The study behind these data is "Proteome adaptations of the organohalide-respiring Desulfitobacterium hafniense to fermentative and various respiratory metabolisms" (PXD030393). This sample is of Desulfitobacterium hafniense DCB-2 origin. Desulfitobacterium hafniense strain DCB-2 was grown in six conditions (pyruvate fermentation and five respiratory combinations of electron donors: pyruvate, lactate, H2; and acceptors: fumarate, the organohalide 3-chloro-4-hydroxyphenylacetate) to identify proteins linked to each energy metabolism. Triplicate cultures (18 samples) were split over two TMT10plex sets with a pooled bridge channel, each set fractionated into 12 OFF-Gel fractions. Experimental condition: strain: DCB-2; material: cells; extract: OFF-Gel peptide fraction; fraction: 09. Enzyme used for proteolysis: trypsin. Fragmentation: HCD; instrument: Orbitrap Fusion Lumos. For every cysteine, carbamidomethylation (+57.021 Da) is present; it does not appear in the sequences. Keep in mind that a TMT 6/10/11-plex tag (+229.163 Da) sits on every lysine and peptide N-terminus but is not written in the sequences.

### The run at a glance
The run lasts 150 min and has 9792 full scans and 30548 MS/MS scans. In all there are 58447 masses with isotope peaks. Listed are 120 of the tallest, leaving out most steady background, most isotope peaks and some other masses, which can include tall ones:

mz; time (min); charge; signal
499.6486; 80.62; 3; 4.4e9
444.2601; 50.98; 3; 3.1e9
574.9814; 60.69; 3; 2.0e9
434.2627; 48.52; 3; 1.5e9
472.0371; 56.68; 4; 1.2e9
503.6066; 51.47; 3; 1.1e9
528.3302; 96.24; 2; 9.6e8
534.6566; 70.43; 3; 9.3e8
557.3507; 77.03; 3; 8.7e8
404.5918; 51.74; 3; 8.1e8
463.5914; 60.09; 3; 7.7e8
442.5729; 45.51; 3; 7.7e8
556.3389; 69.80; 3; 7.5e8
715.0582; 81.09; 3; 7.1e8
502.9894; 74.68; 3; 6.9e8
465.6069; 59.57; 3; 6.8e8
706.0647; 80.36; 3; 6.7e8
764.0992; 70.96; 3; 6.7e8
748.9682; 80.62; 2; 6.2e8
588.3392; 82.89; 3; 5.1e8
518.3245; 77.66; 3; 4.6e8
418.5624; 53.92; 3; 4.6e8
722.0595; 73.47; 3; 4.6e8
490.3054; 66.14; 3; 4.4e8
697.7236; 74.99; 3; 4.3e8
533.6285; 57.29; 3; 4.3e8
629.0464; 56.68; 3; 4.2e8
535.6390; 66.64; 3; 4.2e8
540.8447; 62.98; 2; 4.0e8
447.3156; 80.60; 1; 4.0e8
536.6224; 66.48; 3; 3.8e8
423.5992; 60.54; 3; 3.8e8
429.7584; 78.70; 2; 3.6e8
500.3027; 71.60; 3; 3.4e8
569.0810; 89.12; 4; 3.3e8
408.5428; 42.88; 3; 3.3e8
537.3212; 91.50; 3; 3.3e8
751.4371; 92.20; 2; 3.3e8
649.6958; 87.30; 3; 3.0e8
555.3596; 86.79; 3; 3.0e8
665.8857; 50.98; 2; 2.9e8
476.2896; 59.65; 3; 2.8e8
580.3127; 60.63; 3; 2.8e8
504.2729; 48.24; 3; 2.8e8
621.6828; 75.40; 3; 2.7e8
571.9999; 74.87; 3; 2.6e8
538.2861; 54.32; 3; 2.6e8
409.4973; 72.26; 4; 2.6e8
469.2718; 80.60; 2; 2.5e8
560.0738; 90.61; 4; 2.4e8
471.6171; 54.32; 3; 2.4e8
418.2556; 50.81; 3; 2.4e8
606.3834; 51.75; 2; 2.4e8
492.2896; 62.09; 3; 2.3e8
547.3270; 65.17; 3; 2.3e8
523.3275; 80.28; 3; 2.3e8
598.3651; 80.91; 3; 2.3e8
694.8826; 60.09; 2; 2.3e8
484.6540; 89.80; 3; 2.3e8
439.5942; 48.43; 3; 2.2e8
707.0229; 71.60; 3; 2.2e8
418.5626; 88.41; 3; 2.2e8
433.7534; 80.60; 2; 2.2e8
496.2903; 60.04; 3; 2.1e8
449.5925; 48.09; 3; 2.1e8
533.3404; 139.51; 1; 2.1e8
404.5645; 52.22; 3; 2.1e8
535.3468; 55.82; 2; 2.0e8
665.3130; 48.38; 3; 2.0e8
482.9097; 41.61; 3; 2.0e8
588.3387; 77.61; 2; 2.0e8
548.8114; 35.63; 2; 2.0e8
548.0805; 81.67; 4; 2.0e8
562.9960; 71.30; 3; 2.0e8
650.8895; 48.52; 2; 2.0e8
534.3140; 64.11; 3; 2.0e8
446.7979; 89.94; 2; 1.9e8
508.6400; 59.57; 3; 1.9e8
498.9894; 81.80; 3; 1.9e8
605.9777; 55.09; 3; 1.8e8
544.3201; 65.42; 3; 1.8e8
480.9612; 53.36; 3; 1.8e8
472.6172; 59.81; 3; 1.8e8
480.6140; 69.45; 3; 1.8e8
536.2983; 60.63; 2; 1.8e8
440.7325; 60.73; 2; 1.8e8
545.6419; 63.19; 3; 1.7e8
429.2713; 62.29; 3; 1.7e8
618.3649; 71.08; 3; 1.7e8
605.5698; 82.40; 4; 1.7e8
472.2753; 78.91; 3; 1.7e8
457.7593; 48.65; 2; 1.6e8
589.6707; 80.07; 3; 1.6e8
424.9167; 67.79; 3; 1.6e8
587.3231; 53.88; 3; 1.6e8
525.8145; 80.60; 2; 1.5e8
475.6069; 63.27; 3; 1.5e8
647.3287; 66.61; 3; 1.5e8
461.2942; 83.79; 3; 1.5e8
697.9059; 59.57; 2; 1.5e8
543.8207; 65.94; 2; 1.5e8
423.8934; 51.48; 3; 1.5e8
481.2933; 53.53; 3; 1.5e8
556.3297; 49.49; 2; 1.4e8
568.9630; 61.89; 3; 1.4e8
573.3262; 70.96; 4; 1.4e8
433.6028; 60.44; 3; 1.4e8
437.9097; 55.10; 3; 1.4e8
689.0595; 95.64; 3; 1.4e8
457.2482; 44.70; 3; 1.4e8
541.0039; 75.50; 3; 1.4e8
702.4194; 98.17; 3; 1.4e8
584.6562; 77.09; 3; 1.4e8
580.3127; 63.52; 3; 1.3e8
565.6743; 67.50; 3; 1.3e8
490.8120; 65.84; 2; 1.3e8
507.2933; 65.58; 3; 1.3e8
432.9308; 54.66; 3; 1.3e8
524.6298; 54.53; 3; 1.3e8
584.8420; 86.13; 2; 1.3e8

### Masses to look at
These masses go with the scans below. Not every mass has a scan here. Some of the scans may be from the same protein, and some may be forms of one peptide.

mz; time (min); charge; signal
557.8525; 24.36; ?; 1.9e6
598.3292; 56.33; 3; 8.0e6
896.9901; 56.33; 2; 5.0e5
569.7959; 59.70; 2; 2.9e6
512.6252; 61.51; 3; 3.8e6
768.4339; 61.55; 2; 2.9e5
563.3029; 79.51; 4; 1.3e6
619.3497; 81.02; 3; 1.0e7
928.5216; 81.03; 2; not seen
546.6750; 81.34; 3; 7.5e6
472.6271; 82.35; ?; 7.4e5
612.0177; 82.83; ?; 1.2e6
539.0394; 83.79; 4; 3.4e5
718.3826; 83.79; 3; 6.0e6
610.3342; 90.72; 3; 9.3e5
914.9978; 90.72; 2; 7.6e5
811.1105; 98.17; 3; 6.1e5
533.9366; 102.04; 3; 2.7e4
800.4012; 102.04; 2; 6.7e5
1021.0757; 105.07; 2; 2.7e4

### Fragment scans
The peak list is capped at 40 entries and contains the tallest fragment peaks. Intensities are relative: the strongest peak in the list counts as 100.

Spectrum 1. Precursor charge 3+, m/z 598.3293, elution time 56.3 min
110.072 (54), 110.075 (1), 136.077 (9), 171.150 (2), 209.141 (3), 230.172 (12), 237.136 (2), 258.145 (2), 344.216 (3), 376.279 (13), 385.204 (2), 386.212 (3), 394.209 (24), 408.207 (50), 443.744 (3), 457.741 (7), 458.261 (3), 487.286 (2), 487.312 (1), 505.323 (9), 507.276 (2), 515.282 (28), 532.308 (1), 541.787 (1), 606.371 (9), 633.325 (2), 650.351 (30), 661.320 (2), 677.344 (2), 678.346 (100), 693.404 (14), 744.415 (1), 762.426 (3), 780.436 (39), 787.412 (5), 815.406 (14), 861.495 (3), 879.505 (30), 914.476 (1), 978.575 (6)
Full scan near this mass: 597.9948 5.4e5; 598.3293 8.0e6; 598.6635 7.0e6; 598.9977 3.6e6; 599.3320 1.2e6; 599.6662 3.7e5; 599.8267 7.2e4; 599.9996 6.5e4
Peak identities:
ion	m/z
y1+ +K	376.279
y2+ +E	505.323
y3+ +T	606.371
y4+ +S	693.404
y5+ +S	780.436
y6+ +V	879.505
y7+ +V	978.575
b1+ +N	344.216
b2+ +N	458.261
b3+ +G	515.282
b4+ +Y	678.346
b5+ +H	815.406
b5++	408.207
b6+ +V	914.476
b6++	457.741
b7++ +V	507.276
y2-H2O+	487.312
y5-H2O+	762.426
y6-H2O+	861.495
b4-NH3+	661.320
b8-H2O++	541.787
a3+	487.286
a4+	650.351
a5+	787.412
internal HV-CO	209.141
internal HV	237.136
H immonium	110.072
Y immonium	136.077
whole tag	230.172
Rank 1: NNGYHVVSSTEK
Confidence: 99%
Other contenders: none
Protein: Threonylcarbamoyladenosine tRNA methylthiotransferase MtaB (Dhaf_4295, B8FUN0)

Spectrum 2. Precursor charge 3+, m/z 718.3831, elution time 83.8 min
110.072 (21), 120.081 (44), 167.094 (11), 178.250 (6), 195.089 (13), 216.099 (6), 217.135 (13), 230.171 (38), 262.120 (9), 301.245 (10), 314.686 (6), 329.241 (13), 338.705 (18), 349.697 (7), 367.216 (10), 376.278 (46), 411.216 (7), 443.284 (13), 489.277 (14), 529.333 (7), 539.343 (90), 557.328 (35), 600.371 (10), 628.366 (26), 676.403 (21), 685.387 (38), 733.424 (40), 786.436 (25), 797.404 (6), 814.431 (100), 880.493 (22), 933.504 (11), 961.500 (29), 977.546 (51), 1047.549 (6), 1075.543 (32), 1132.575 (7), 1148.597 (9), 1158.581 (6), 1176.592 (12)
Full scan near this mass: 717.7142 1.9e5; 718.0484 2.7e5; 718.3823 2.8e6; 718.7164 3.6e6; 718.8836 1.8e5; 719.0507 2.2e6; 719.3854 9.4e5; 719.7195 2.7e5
Peak identities:
ion	m/z
y1+ +K	376.278
y2+ +Y	539.343
y3+ +H	676.403
y3++	338.705
y4+ +G	733.424
y4++	367.216
y5+ +F	880.493
y6+ +P	977.546
y6++	489.277
b1+ +V	329.241
b2+ +N	443.284
b3+ +N	557.328
b4+ +A	628.366
b5+ +G	685.387
b6+ +E	814.431
b7+ +F	961.500
b8+ +N	1075.543
b9+ +T	1176.592
b6-NH3+	797.404
b9-H2O+	1158.581
a1+	301.245
a3+	529.333
a4+	600.371
a6+	786.436
a7+	933.504
a8+	1047.549
a9+	1148.597
internal GH-CO	167.094
internal GH	195.089
internal NT	216.099
internal FN	262.120
H immonium	110.072
F immonium	120.081
whole tag	230.171
Rank 1: VNNAGEFNTPFGHYK
Confidence: 99%
Other contenders: none
Protein: Site-specific DNA-methyltransferase (adenine-specific) (Dhaf_0179, B8FZG4)

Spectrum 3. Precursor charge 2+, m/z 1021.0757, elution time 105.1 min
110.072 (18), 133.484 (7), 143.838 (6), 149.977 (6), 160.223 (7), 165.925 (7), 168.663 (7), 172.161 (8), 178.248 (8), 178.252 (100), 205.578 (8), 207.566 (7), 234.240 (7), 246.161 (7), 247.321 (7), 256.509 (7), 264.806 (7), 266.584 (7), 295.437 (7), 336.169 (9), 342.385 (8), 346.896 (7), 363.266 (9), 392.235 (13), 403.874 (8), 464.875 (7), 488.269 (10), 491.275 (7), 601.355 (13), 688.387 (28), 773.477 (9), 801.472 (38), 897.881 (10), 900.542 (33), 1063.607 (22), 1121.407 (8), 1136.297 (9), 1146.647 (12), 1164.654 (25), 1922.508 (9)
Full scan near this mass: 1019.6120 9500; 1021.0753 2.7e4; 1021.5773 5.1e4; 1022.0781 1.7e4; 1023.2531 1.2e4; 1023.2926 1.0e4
Peak identities:
ion	m/z
b3+ +GSN	488.269
b4+ +L	601.355
b5+ +S	688.387
b6+ +I	801.472
b7+ +V	900.542
b8+ +Y	1063.607
b9+ +T	1164.654
b9-H2O+	1146.647
a6+	773.477
H immonium	110.072
Rank 1: GSNLSIVYTPLHGAGNVL
Confidence: 90%
Other contenders: none
Protein: Phosphoglucomutase (Dhaf_2815, B8FXC0)

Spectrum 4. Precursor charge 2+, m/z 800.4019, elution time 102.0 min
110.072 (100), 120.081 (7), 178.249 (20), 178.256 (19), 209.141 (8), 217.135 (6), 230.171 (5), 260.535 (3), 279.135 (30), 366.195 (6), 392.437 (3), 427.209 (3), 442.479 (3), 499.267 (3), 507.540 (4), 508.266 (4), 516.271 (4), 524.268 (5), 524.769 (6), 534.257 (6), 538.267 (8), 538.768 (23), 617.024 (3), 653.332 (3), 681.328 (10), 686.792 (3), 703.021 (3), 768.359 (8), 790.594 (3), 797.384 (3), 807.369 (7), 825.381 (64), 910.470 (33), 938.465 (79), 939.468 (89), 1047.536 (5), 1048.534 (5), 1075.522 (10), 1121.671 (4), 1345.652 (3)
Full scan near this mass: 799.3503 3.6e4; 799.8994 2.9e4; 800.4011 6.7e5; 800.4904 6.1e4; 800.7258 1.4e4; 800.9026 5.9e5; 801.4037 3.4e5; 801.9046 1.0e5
Peak identities:
ion	m/z
y2+ +PY	279.135
b3+ +SCG	534.257
b4+ +F	681.328
b5+ +S	768.359
b6+ +G	825.381
b7+ +I	938.465
b8+ +H	1075.522
b8++	538.267
y9-H2O+	1048.534
y9-H2O++	524.769
b6-H2O+	807.369
a4+	653.332
a6+	797.384
a7+	910.470
a8+	1047.536
H immonium	110.072
F immonium	120.081
whole tag	230.171
b7+ 13C	939.468
Rank 1: SCGFSGIHVFPY
Confidence: 99%
Other contenders: none
Protein: Threonylcarbamoyladenosine tRNA methylthiotransferase MtaB (Dhaf_4295, B8FUN0)

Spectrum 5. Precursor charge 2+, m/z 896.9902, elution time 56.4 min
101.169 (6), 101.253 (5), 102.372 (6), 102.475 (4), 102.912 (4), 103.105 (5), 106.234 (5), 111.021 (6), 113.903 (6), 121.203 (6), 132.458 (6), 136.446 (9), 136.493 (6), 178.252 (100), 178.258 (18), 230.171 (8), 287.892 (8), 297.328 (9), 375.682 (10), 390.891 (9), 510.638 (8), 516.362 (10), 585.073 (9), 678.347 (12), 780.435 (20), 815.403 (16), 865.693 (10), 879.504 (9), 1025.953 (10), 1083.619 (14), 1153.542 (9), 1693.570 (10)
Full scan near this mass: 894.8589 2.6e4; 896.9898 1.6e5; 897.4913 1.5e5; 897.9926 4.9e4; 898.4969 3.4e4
The same neutral mass as scan 1, at another charge and at about the same time. The peaks in common include scan 1's b4+, b5+, y5+ and y6+.
Peak identities:
ion	m/z
y5+	780.435
y6+ +V	879.504
b4+	678.347
b5+ +H	815.403
whole tag	230.171
Rank 1: NNGYHVVSSTEK
Confidence: 90%
Other contenders: none
Protein: Threonylcarbamoyladenosine tRNA methylthiotransferase MtaB (Dhaf_4295, B8FUN0)

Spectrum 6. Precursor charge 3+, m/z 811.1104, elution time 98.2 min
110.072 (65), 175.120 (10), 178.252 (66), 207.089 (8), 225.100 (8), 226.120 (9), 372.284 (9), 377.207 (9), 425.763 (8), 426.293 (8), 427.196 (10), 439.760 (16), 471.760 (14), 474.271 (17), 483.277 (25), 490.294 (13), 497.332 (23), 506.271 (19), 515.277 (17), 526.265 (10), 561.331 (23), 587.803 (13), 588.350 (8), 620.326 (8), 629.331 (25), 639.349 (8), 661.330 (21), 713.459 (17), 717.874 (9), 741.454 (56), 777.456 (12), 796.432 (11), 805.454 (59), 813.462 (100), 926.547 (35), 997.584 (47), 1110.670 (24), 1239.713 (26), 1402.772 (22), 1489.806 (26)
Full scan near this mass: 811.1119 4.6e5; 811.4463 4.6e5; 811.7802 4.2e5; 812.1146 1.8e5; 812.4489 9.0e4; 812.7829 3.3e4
Peak identities:
ion	m/z
y1+ +R	175.120
y5+	588.350
y7+ +PQ	813.462
y8+ +L	926.547
y9+ +A	997.584
y10+ +L	1110.670
y11+ +E	1239.713
y12+ +Y	1402.772
y13+ +S	1489.806
b1+ +M[+15.9949]	377.207
b2+ +I	490.294
b3+ +A	561.331
b5+ +PF	805.454
b6++ +H	471.760
b7++ +S	515.277
b9++ +YE	661.330
b10++ +L	717.874
y7-NH3+	796.432
b2-CH4SO+	426.293
b3-CH4SO+	497.332
b5-CH4SO+	741.454
b7-H2O++	506.271
b8-H2O++	587.803
a5+	777.456
internal HS-H2O	207.089
internal HS	225.100
internal PQ	226.120
internal PQSN	427.196
internal PQSNV	526.265
internal PQSNVI	639.349
H immonium	110.072
Rank 1: M[+15.9949]IAPFHSYELALPQSNVIR
Confidence: 99%
Other contenders: none
Protein: Phosphoglucomutase (Dhaf_2815, B8FXC0)

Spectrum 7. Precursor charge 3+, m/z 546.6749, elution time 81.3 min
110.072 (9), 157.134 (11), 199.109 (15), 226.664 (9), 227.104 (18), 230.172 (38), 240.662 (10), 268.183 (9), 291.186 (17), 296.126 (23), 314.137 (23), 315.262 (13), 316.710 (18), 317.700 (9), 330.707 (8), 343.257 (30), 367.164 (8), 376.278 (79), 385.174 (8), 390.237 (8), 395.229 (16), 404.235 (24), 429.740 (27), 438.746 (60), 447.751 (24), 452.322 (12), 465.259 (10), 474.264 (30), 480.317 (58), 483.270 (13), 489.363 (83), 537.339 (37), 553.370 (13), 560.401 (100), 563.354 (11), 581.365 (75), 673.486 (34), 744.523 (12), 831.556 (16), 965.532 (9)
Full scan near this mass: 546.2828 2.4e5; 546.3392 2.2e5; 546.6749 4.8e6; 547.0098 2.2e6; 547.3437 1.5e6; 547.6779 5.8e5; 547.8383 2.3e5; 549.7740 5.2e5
Peak identities:
ion	m/z
y1+ +K	376.278
y2+ +L	489.363
y3+ +A	560.401
y4+ +L	673.486
y5+ +A	744.523
y6+ +S	831.556
b1+ +L	343.257
b2+ +H	480.317
b2++	240.662
b3+ +T	581.365
b3++	291.186
b5++ +PE	404.235
b6++ +S	447.751
b7+ +A	965.532
b7++	483.270
b3-H2O+	563.354
b4-H2O++	330.707
b5-H2O++	395.229
b6-H2O++	438.746
b7-H2O++	474.264
a1+	315.262
a2+	452.322
a3+	553.370
internal TP	199.109
internal PE	227.104
internal PES-H2O	296.126
internal PES	314.137
internal PESA	385.174
H immonium	110.072
whole tag	230.172
Rank 1: LHTPESALALK
Confidence: 99%
Other contenders: none
Protein: DUF445 domain-containing protein (Dhaf_4525, B8FWM8)

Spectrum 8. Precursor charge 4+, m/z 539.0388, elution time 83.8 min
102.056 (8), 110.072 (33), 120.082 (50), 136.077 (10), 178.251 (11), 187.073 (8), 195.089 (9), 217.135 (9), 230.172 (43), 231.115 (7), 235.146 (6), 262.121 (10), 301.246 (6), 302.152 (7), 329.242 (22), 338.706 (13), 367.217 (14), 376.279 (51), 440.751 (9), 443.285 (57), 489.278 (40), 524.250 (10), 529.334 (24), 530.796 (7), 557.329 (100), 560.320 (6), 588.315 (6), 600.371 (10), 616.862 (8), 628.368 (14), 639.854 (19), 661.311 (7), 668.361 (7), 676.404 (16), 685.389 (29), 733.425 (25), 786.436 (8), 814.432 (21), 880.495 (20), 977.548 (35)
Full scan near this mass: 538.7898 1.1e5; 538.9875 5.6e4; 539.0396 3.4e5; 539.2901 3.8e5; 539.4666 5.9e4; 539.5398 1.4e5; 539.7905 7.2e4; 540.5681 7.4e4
The same neutral mass as scan 2, at another charge and at about the same time. The peaks in common include scan 2's y1+, y3+, y3++, y4+, y4++, y5+, y6+ and y6++.
Peak identities:
ion	m/z
y1+ +K	376.279
y3+ +HY	676.404
y3++	338.706
y4+ +G	733.425
y4++	367.217
y5+ +F	880.495
y5++	440.751
y6+ +P	977.548
y6++	489.278
b1+ +V	329.242
b2+ +N	443.285
b3+ +N	557.329
b4+ +A	628.368
b5+ +G	685.389
b6+ +E	814.432
y7-H2O++	530.796
y8-NH3++	588.315
b5-NH3+	668.361
a1+	301.246
a3+	529.334
a4+	600.371
a6+	786.436
internal GE	187.073
internal GH	195.089
internal FN	262.121
internal PFG	302.152
E immonium	102.056
H immonium	110.072
F immonium	120.082
Y immonium	136.077
whole tag	230.172
Rank 1: VNNAGEFNTPFGHYK
Confidence: 99%
Other contenders: none
Protein: Site-specific DNA-methyltransferase (adenine-specific) (Dhaf_0179, B8FZG4)

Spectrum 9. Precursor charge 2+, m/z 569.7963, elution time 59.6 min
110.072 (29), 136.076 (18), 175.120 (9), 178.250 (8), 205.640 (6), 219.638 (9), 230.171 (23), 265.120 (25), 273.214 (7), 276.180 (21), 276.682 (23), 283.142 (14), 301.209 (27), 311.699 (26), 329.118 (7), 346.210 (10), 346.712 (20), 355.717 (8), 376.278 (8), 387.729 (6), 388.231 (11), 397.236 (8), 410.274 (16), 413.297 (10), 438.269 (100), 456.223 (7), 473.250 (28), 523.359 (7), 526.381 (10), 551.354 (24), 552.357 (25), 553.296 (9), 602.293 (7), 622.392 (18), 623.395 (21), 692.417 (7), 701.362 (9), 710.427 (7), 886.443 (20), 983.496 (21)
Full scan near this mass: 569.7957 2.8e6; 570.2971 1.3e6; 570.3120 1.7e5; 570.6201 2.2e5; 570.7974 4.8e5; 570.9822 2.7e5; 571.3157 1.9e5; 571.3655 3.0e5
Peak identities:
ion	m/z
y2+ +M[+15.9949]Y	329.118
b1+ +A	301.209
b2+ +H	438.269
b3+ +L	551.354
b4+ +A	622.392
b4++	311.699
y2-CH4SO+	265.120
b5-H2O++	346.210
a1+	273.214
a2+	410.274
a3+	523.359
H immonium	110.072
Y immonium	136.076
whole tag	230.171
Rank 1: AHLASTM[+15.9949]Y
Confidence: 98%
Other contenders: none
Protein: DUF445 domain-containing protein (Dhaf_4525, B8FWM8)

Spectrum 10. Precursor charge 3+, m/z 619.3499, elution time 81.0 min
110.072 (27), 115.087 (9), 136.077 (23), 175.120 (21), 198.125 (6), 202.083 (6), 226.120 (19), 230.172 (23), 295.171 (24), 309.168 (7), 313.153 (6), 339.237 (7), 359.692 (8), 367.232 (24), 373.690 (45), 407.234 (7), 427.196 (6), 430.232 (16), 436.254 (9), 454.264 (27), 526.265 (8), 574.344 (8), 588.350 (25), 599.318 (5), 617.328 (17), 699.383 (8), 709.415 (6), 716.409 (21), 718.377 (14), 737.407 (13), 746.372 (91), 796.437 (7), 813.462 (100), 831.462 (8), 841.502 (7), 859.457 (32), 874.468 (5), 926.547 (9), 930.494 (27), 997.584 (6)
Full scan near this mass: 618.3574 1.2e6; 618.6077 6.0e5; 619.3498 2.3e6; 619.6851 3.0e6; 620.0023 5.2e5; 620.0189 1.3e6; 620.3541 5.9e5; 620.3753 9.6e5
Compared with scan 6, this peptide measures about 575.28 Da lighter. Recurring here: that scan's y1+, y5+, y7+, y8+ and y9+. Moved by the same mass, divided by the ion's charge: scan 6's b9++ to 373.690 (b4++ here), b10++ to 430.232 (b5++ here).
Peak identities:
ion	m/z
y1+ +R	175.120
y5+	588.350
y6+ +Q	716.409
y7+ +P	813.462
y7++	407.234
y8+ +L	926.547
y9+ +A	997.584
b1+ +H	367.232
b2+ +S	454.264
b3+ +Y	617.328
b3++	309.168
b4+ +E	746.372
b4++	373.690
b5+ +L	859.457
b5++	430.232
b6+ +A	930.494
y6-NH3+	699.383
y7-NH3+	796.437
b2-H2O+	436.254
b3-H2O+	599.318
a1+	339.237
a4+	718.377
a5+	831.462
internal PQ-CO	198.125
internal SN	202.083
internal PQ	226.120
internal PQS	313.153
internal PQSN	427.196
internal PQSNV	526.265
H immonium	110.072
Y immonium	136.077
whole tag	230.172
Rank 1: HSYELALPQSNVIR
Confidence: 99%
Other contenders: none
Protein: Phosphoglucomutase (Dhaf_2815, B8FXC0)

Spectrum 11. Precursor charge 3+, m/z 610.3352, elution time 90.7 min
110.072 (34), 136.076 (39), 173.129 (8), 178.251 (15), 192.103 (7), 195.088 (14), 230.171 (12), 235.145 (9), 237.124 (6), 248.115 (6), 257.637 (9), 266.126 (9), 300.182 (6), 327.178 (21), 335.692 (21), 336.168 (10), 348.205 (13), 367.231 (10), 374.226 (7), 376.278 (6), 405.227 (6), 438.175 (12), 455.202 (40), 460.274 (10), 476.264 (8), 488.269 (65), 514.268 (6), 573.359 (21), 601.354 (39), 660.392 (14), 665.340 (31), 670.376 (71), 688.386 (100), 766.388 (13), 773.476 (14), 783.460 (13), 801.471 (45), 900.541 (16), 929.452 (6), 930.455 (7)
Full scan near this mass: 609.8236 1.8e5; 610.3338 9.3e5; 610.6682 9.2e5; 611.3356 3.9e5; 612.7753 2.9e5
Against scan 3, this peptide measures about 212.15 Da lighter. The peaks in common include that scan's b3+, b4+, b5+, b6+ and b7+.
Peak identities:
ion	m/z
y5+	455.202
y7+ +PL	665.340
y8+ +T	766.388
y9+ +Y	929.452
b2+ +GS	374.226
b3+ +N	488.269
b4+ +L	601.354
b5+ +S	688.386
b6+ +I	801.471
b7+ +V	900.541
y5-NH3+	438.175
b5-H2O+	670.376
b6-H2O+	783.460
a3+	460.274
a4+	573.359
a5+	660.392
a6+	773.476
internal HG	195.088
internal HGA	266.126
internal PLH	348.205
internal PLHG	405.227
internal PLHGA	476.264
H immonium	110.072
Y immonium	136.076
whole tag	230.171
y9+ 13C	930.455
Rank 1: GSNLSIVYTPLHGAGN
Confidence: 99%
Other contenders: none
Protein: Phosphoglucomutase (Dhaf_2815, B8FXC0)

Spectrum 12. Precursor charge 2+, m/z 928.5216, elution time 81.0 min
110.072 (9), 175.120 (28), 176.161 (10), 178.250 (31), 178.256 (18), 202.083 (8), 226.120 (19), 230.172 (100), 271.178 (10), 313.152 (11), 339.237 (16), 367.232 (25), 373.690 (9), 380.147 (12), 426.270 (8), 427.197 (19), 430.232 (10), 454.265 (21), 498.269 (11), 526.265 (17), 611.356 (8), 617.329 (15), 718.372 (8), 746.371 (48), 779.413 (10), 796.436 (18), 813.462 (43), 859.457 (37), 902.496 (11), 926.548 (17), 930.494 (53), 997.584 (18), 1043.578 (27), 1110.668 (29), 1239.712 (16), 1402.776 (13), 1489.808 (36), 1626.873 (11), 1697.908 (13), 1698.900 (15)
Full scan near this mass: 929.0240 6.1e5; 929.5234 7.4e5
Same neutral mass as scan 10, in a different charge state and at about the same time. Recurring here: scan 10's b3+, b4+, b5+, b6+, y1+, y7+, y8+ and y9+.
Peak identities:
ion	m/z
y1+ +R	175.120
y7+	813.462
y8+ +L	926.548
y9+ +A	997.584
y10+ +L	1110.668
y11+ +E	1239.712
y12+ +Y	1402.776
y13+ +S	1489.808
b1+ +H	367.232
b2+ +S	454.265
b3+ +Y	617.329
b4+ +E	746.371
b5+ +L	859.457
b6+ +A	930.494
b7+ +L	1043.578
y2-NH3+	271.178
y7-NH3+	796.436
y11-H2O++	611.356
a1+	339.237
a2+	426.270
a4+	718.372
a6+	902.496
internal SN	202.083
internal PQ	226.120
internal PQS	313.152
internal SYE	380.147
internal PQSN	427.197
internal PQSNV	526.265
H immonium	110.072
whole tag	230.172
Rank 1: HSYELALPQSNVIR
Confidence: 99%
Other contenders: none
Protein: Phosphoglucomutase (Dhaf_2815, B8FXC0)

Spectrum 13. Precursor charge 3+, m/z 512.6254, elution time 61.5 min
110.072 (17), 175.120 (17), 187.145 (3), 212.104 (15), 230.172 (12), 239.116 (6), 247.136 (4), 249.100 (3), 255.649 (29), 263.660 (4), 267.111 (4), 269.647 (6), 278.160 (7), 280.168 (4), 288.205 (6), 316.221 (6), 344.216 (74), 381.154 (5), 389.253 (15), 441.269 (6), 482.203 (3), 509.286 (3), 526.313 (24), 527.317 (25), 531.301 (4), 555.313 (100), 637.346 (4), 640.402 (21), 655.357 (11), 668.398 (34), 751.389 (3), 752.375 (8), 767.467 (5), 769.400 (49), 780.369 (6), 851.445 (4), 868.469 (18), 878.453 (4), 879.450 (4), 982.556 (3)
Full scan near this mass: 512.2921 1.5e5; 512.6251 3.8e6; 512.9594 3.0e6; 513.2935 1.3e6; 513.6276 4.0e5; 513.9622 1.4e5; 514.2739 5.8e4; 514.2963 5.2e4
Peak identities:
ion	m/z
y1+ +R	175.120
y2+ +L	288.205
y3+ +T	389.253
y4+ +H	526.313
y4++	263.660
y5+ +E	655.357
y6+ +N	769.400
y7+ +V	868.469
b1+ +N	344.216
b2+ +P	441.269
b3+ +N	555.313
b4+ +I	668.398
b5+ +V	767.467
y4-NH3+	509.286
y5-H2O+	637.346
y6-H2O+	751.389
y6-NH3+	752.375
y7-NH3+	851.445
a1+	316.221
a3+	527.317
a4+	640.402
internal PN	212.104
internal HT	239.116
internal EH-H2O	249.100
internal EH	267.111
internal NEH	381.154
internal NEHT	482.203
H immonium	110.072
whole tag	230.172
Rank 1: NPNIVNEHTLR
Confidence: 99%
Other contenders: none
Protein: Site-specific DNA-methyltransferase (adenine-specific) (Dhaf_0179, B8FZG4)

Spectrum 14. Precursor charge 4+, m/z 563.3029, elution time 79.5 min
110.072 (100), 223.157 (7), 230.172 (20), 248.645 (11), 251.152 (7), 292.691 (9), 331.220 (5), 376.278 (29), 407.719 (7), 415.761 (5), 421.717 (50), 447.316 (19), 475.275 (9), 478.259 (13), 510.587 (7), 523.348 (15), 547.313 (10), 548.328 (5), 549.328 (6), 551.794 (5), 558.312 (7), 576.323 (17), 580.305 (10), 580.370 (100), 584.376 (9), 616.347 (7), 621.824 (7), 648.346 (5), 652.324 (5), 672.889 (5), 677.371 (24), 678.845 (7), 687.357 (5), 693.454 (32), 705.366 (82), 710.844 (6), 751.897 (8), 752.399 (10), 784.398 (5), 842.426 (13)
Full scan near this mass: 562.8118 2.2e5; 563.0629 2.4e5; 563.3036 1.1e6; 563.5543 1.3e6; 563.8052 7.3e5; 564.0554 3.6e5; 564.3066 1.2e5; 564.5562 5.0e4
Peak identities:
ion	m/z
y1+ +K	376.278
y2+ +F	523.348
y3+ +G	580.370
y4+ +L	693.454
y5++ +H	415.761
y9++	648.346
b1+ +T	331.220
b3+ +GS	475.275
b4+ +T	576.323
b5+ +E	705.366
b6+ +H	842.426
b6++	421.717
b7++ +L	478.259
b8++ +F	551.794
b9++ +G	580.305
b11++ +M[+15.9949]N	710.844
y9-CH4SO++	616.347
b4-H2O+	558.312
b5-H2O+	687.357
a4+	548.328
a5+	677.371
internal HL-CO	223.157
internal HL	251.152
H immonium	110.072
whole tag	230.172
Rank 1: TGSTEHLFGM[+15.9949]NHLGFK
Confidence: 99%
Other contenders: none
Protein: protein-glutamate O-methyltransferase (Dhaf_4203, B8FTW8)

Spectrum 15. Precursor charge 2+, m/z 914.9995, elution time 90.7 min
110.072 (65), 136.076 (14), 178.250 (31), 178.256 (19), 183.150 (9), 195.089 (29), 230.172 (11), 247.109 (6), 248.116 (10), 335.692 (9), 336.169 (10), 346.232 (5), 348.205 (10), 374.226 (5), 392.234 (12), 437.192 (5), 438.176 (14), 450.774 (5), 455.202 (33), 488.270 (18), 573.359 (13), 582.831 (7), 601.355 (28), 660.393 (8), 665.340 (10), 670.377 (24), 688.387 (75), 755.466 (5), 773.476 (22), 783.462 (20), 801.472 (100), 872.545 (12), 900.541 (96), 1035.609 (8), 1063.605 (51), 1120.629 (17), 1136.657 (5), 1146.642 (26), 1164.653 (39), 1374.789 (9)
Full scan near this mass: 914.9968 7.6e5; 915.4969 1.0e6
The same neutral mass as scan 11, at another charge and at about the same time. Shared peaks include scan 11's b2+, b3+, b4+, b5+, b6+, b7+, y5+ and y7+.
Peak identities:
ion	m/z
y5+	455.202
y7+ +PL	665.340
b2+ +GS	374.226
b3+ +N	488.270
b4+ +L	601.355
b5+ +S	688.387
b6+ +I	801.472
b7+ +V	900.541
b8+ +Y	1063.605
b9+ +T	1164.653
b11+ +PL	1374.789
y5-NH3+	438.176
b5-H2O+	670.377
b6-H2O+	783.462
b9-H2O+	1146.642
a2+	346.232
a4+	573.359
a5+	660.393
a6+	773.476
a7+	872.545
a8+	1035.609
a9+	1136.657
internal HG	195.089
internal PLH	348.205
H immonium	110.072
Y immonium	136.076
whole tag	230.172
Rank 1: GSNLSIVYTPLHGAGN
Confidence: 99%
Other contenders: none
Protein: Phosphoglucomutase (Dhaf_2815, B8FXC0)

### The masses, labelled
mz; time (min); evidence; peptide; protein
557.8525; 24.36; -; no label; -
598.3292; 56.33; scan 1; NNGYHVVSSTEK; Threonylcarbamoyladenosine tRNA methylthiotransferase MtaB (B8FUN0)
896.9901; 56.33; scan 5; NNGYHVVSSTEK; Threonylcarbamoyladenosine tRNA methylthiotransferase MtaB (B8FUN0)
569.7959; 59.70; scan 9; AHLASTM[+15.9949]Y; DUF445 domain-containing protein (B8FWM8)
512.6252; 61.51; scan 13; NPNIVNEHTLR; Site-specific DNA-methyltransferase (adenine-specific) (B8FZG4)
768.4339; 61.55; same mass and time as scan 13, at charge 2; NPNIVNEHTLR; Site-specific DNA-methyltransferase (adenine-specific) (B8FZG4)
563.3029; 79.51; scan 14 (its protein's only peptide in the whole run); TGSTEHLFGM[+15.9949]NHLGFK; protein-glutamate O-methyltransferase (B8FTW8) (rests on one peptide)
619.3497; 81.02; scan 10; HSYELALPQSNVIR; Phosphoglucomutase (B8FXC0)
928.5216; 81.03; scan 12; HSYELALPQSNVIR; Phosphoglucomutase (B8FXC0)
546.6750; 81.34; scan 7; LHTPESALALK; DUF445 domain-containing protein (B8FWM8)
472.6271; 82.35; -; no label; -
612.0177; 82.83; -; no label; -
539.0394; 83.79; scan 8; VNNAGEFNTPFGHYK; Site-specific DNA-methyltransferase (adenine-specific) (B8FZG4)
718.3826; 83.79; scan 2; VNNAGEFNTPFGHYK; Site-specific DNA-methyltransferase (adenine-specific) (B8FZG4)
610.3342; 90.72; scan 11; GSNLSIVYTPLHGAGN; Phosphoglucomutase (B8FXC0)
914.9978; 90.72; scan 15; GSNLSIVYTPLHGAGN; Phosphoglucomutase (B8FXC0)
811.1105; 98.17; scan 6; M[+15.9949]IAPFHSYELALPQSNVIR; Phosphoglucomutase (B8FXC0)
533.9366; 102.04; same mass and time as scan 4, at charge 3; SCGFSGIHVFPY; Threonylcarbamoyladenosine tRNA methylthiotransferase MtaB (B8FUN0)
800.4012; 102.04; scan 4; SCGFSGIHVFPY; Threonylcarbamoyladenosine tRNA methylthiotransferase MtaB (B8FUN0)
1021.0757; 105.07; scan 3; GSNLSIVYTPLHGAGNVL; Phosphoglucomutase (B8FXC0)

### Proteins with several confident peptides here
- Scans 1, 4 and 5: 2 peptides of Threonylcarbamoyladenosine tRNA methylthiotransferase MtaB (Dhaf_4295, B8FUN0). These scans cover residues 35-46 and 329-340 of its 439 residues.
- Scans 2, 8 and 13: 2 peptides of Site-specific DNA-methyltransferase (adenine-specific) (Dhaf_0179, B8FZG4). These scans cover residues 130-155 of its 278 residues.
- Scans 3, 6, 10, 11, 12 and 15: 4 peptides of Phosphoglucomutase (Dhaf_2815, B8FXC0). These scans cover residues 227-244 and 506-524 of its 575 residues.
- Scans 7 and 9: 2 peptides of DUF445 domain-containing protein (Dhaf_4525, B8FWM8). These scans cover residues 278-285 and 300-310 of its 407 residues.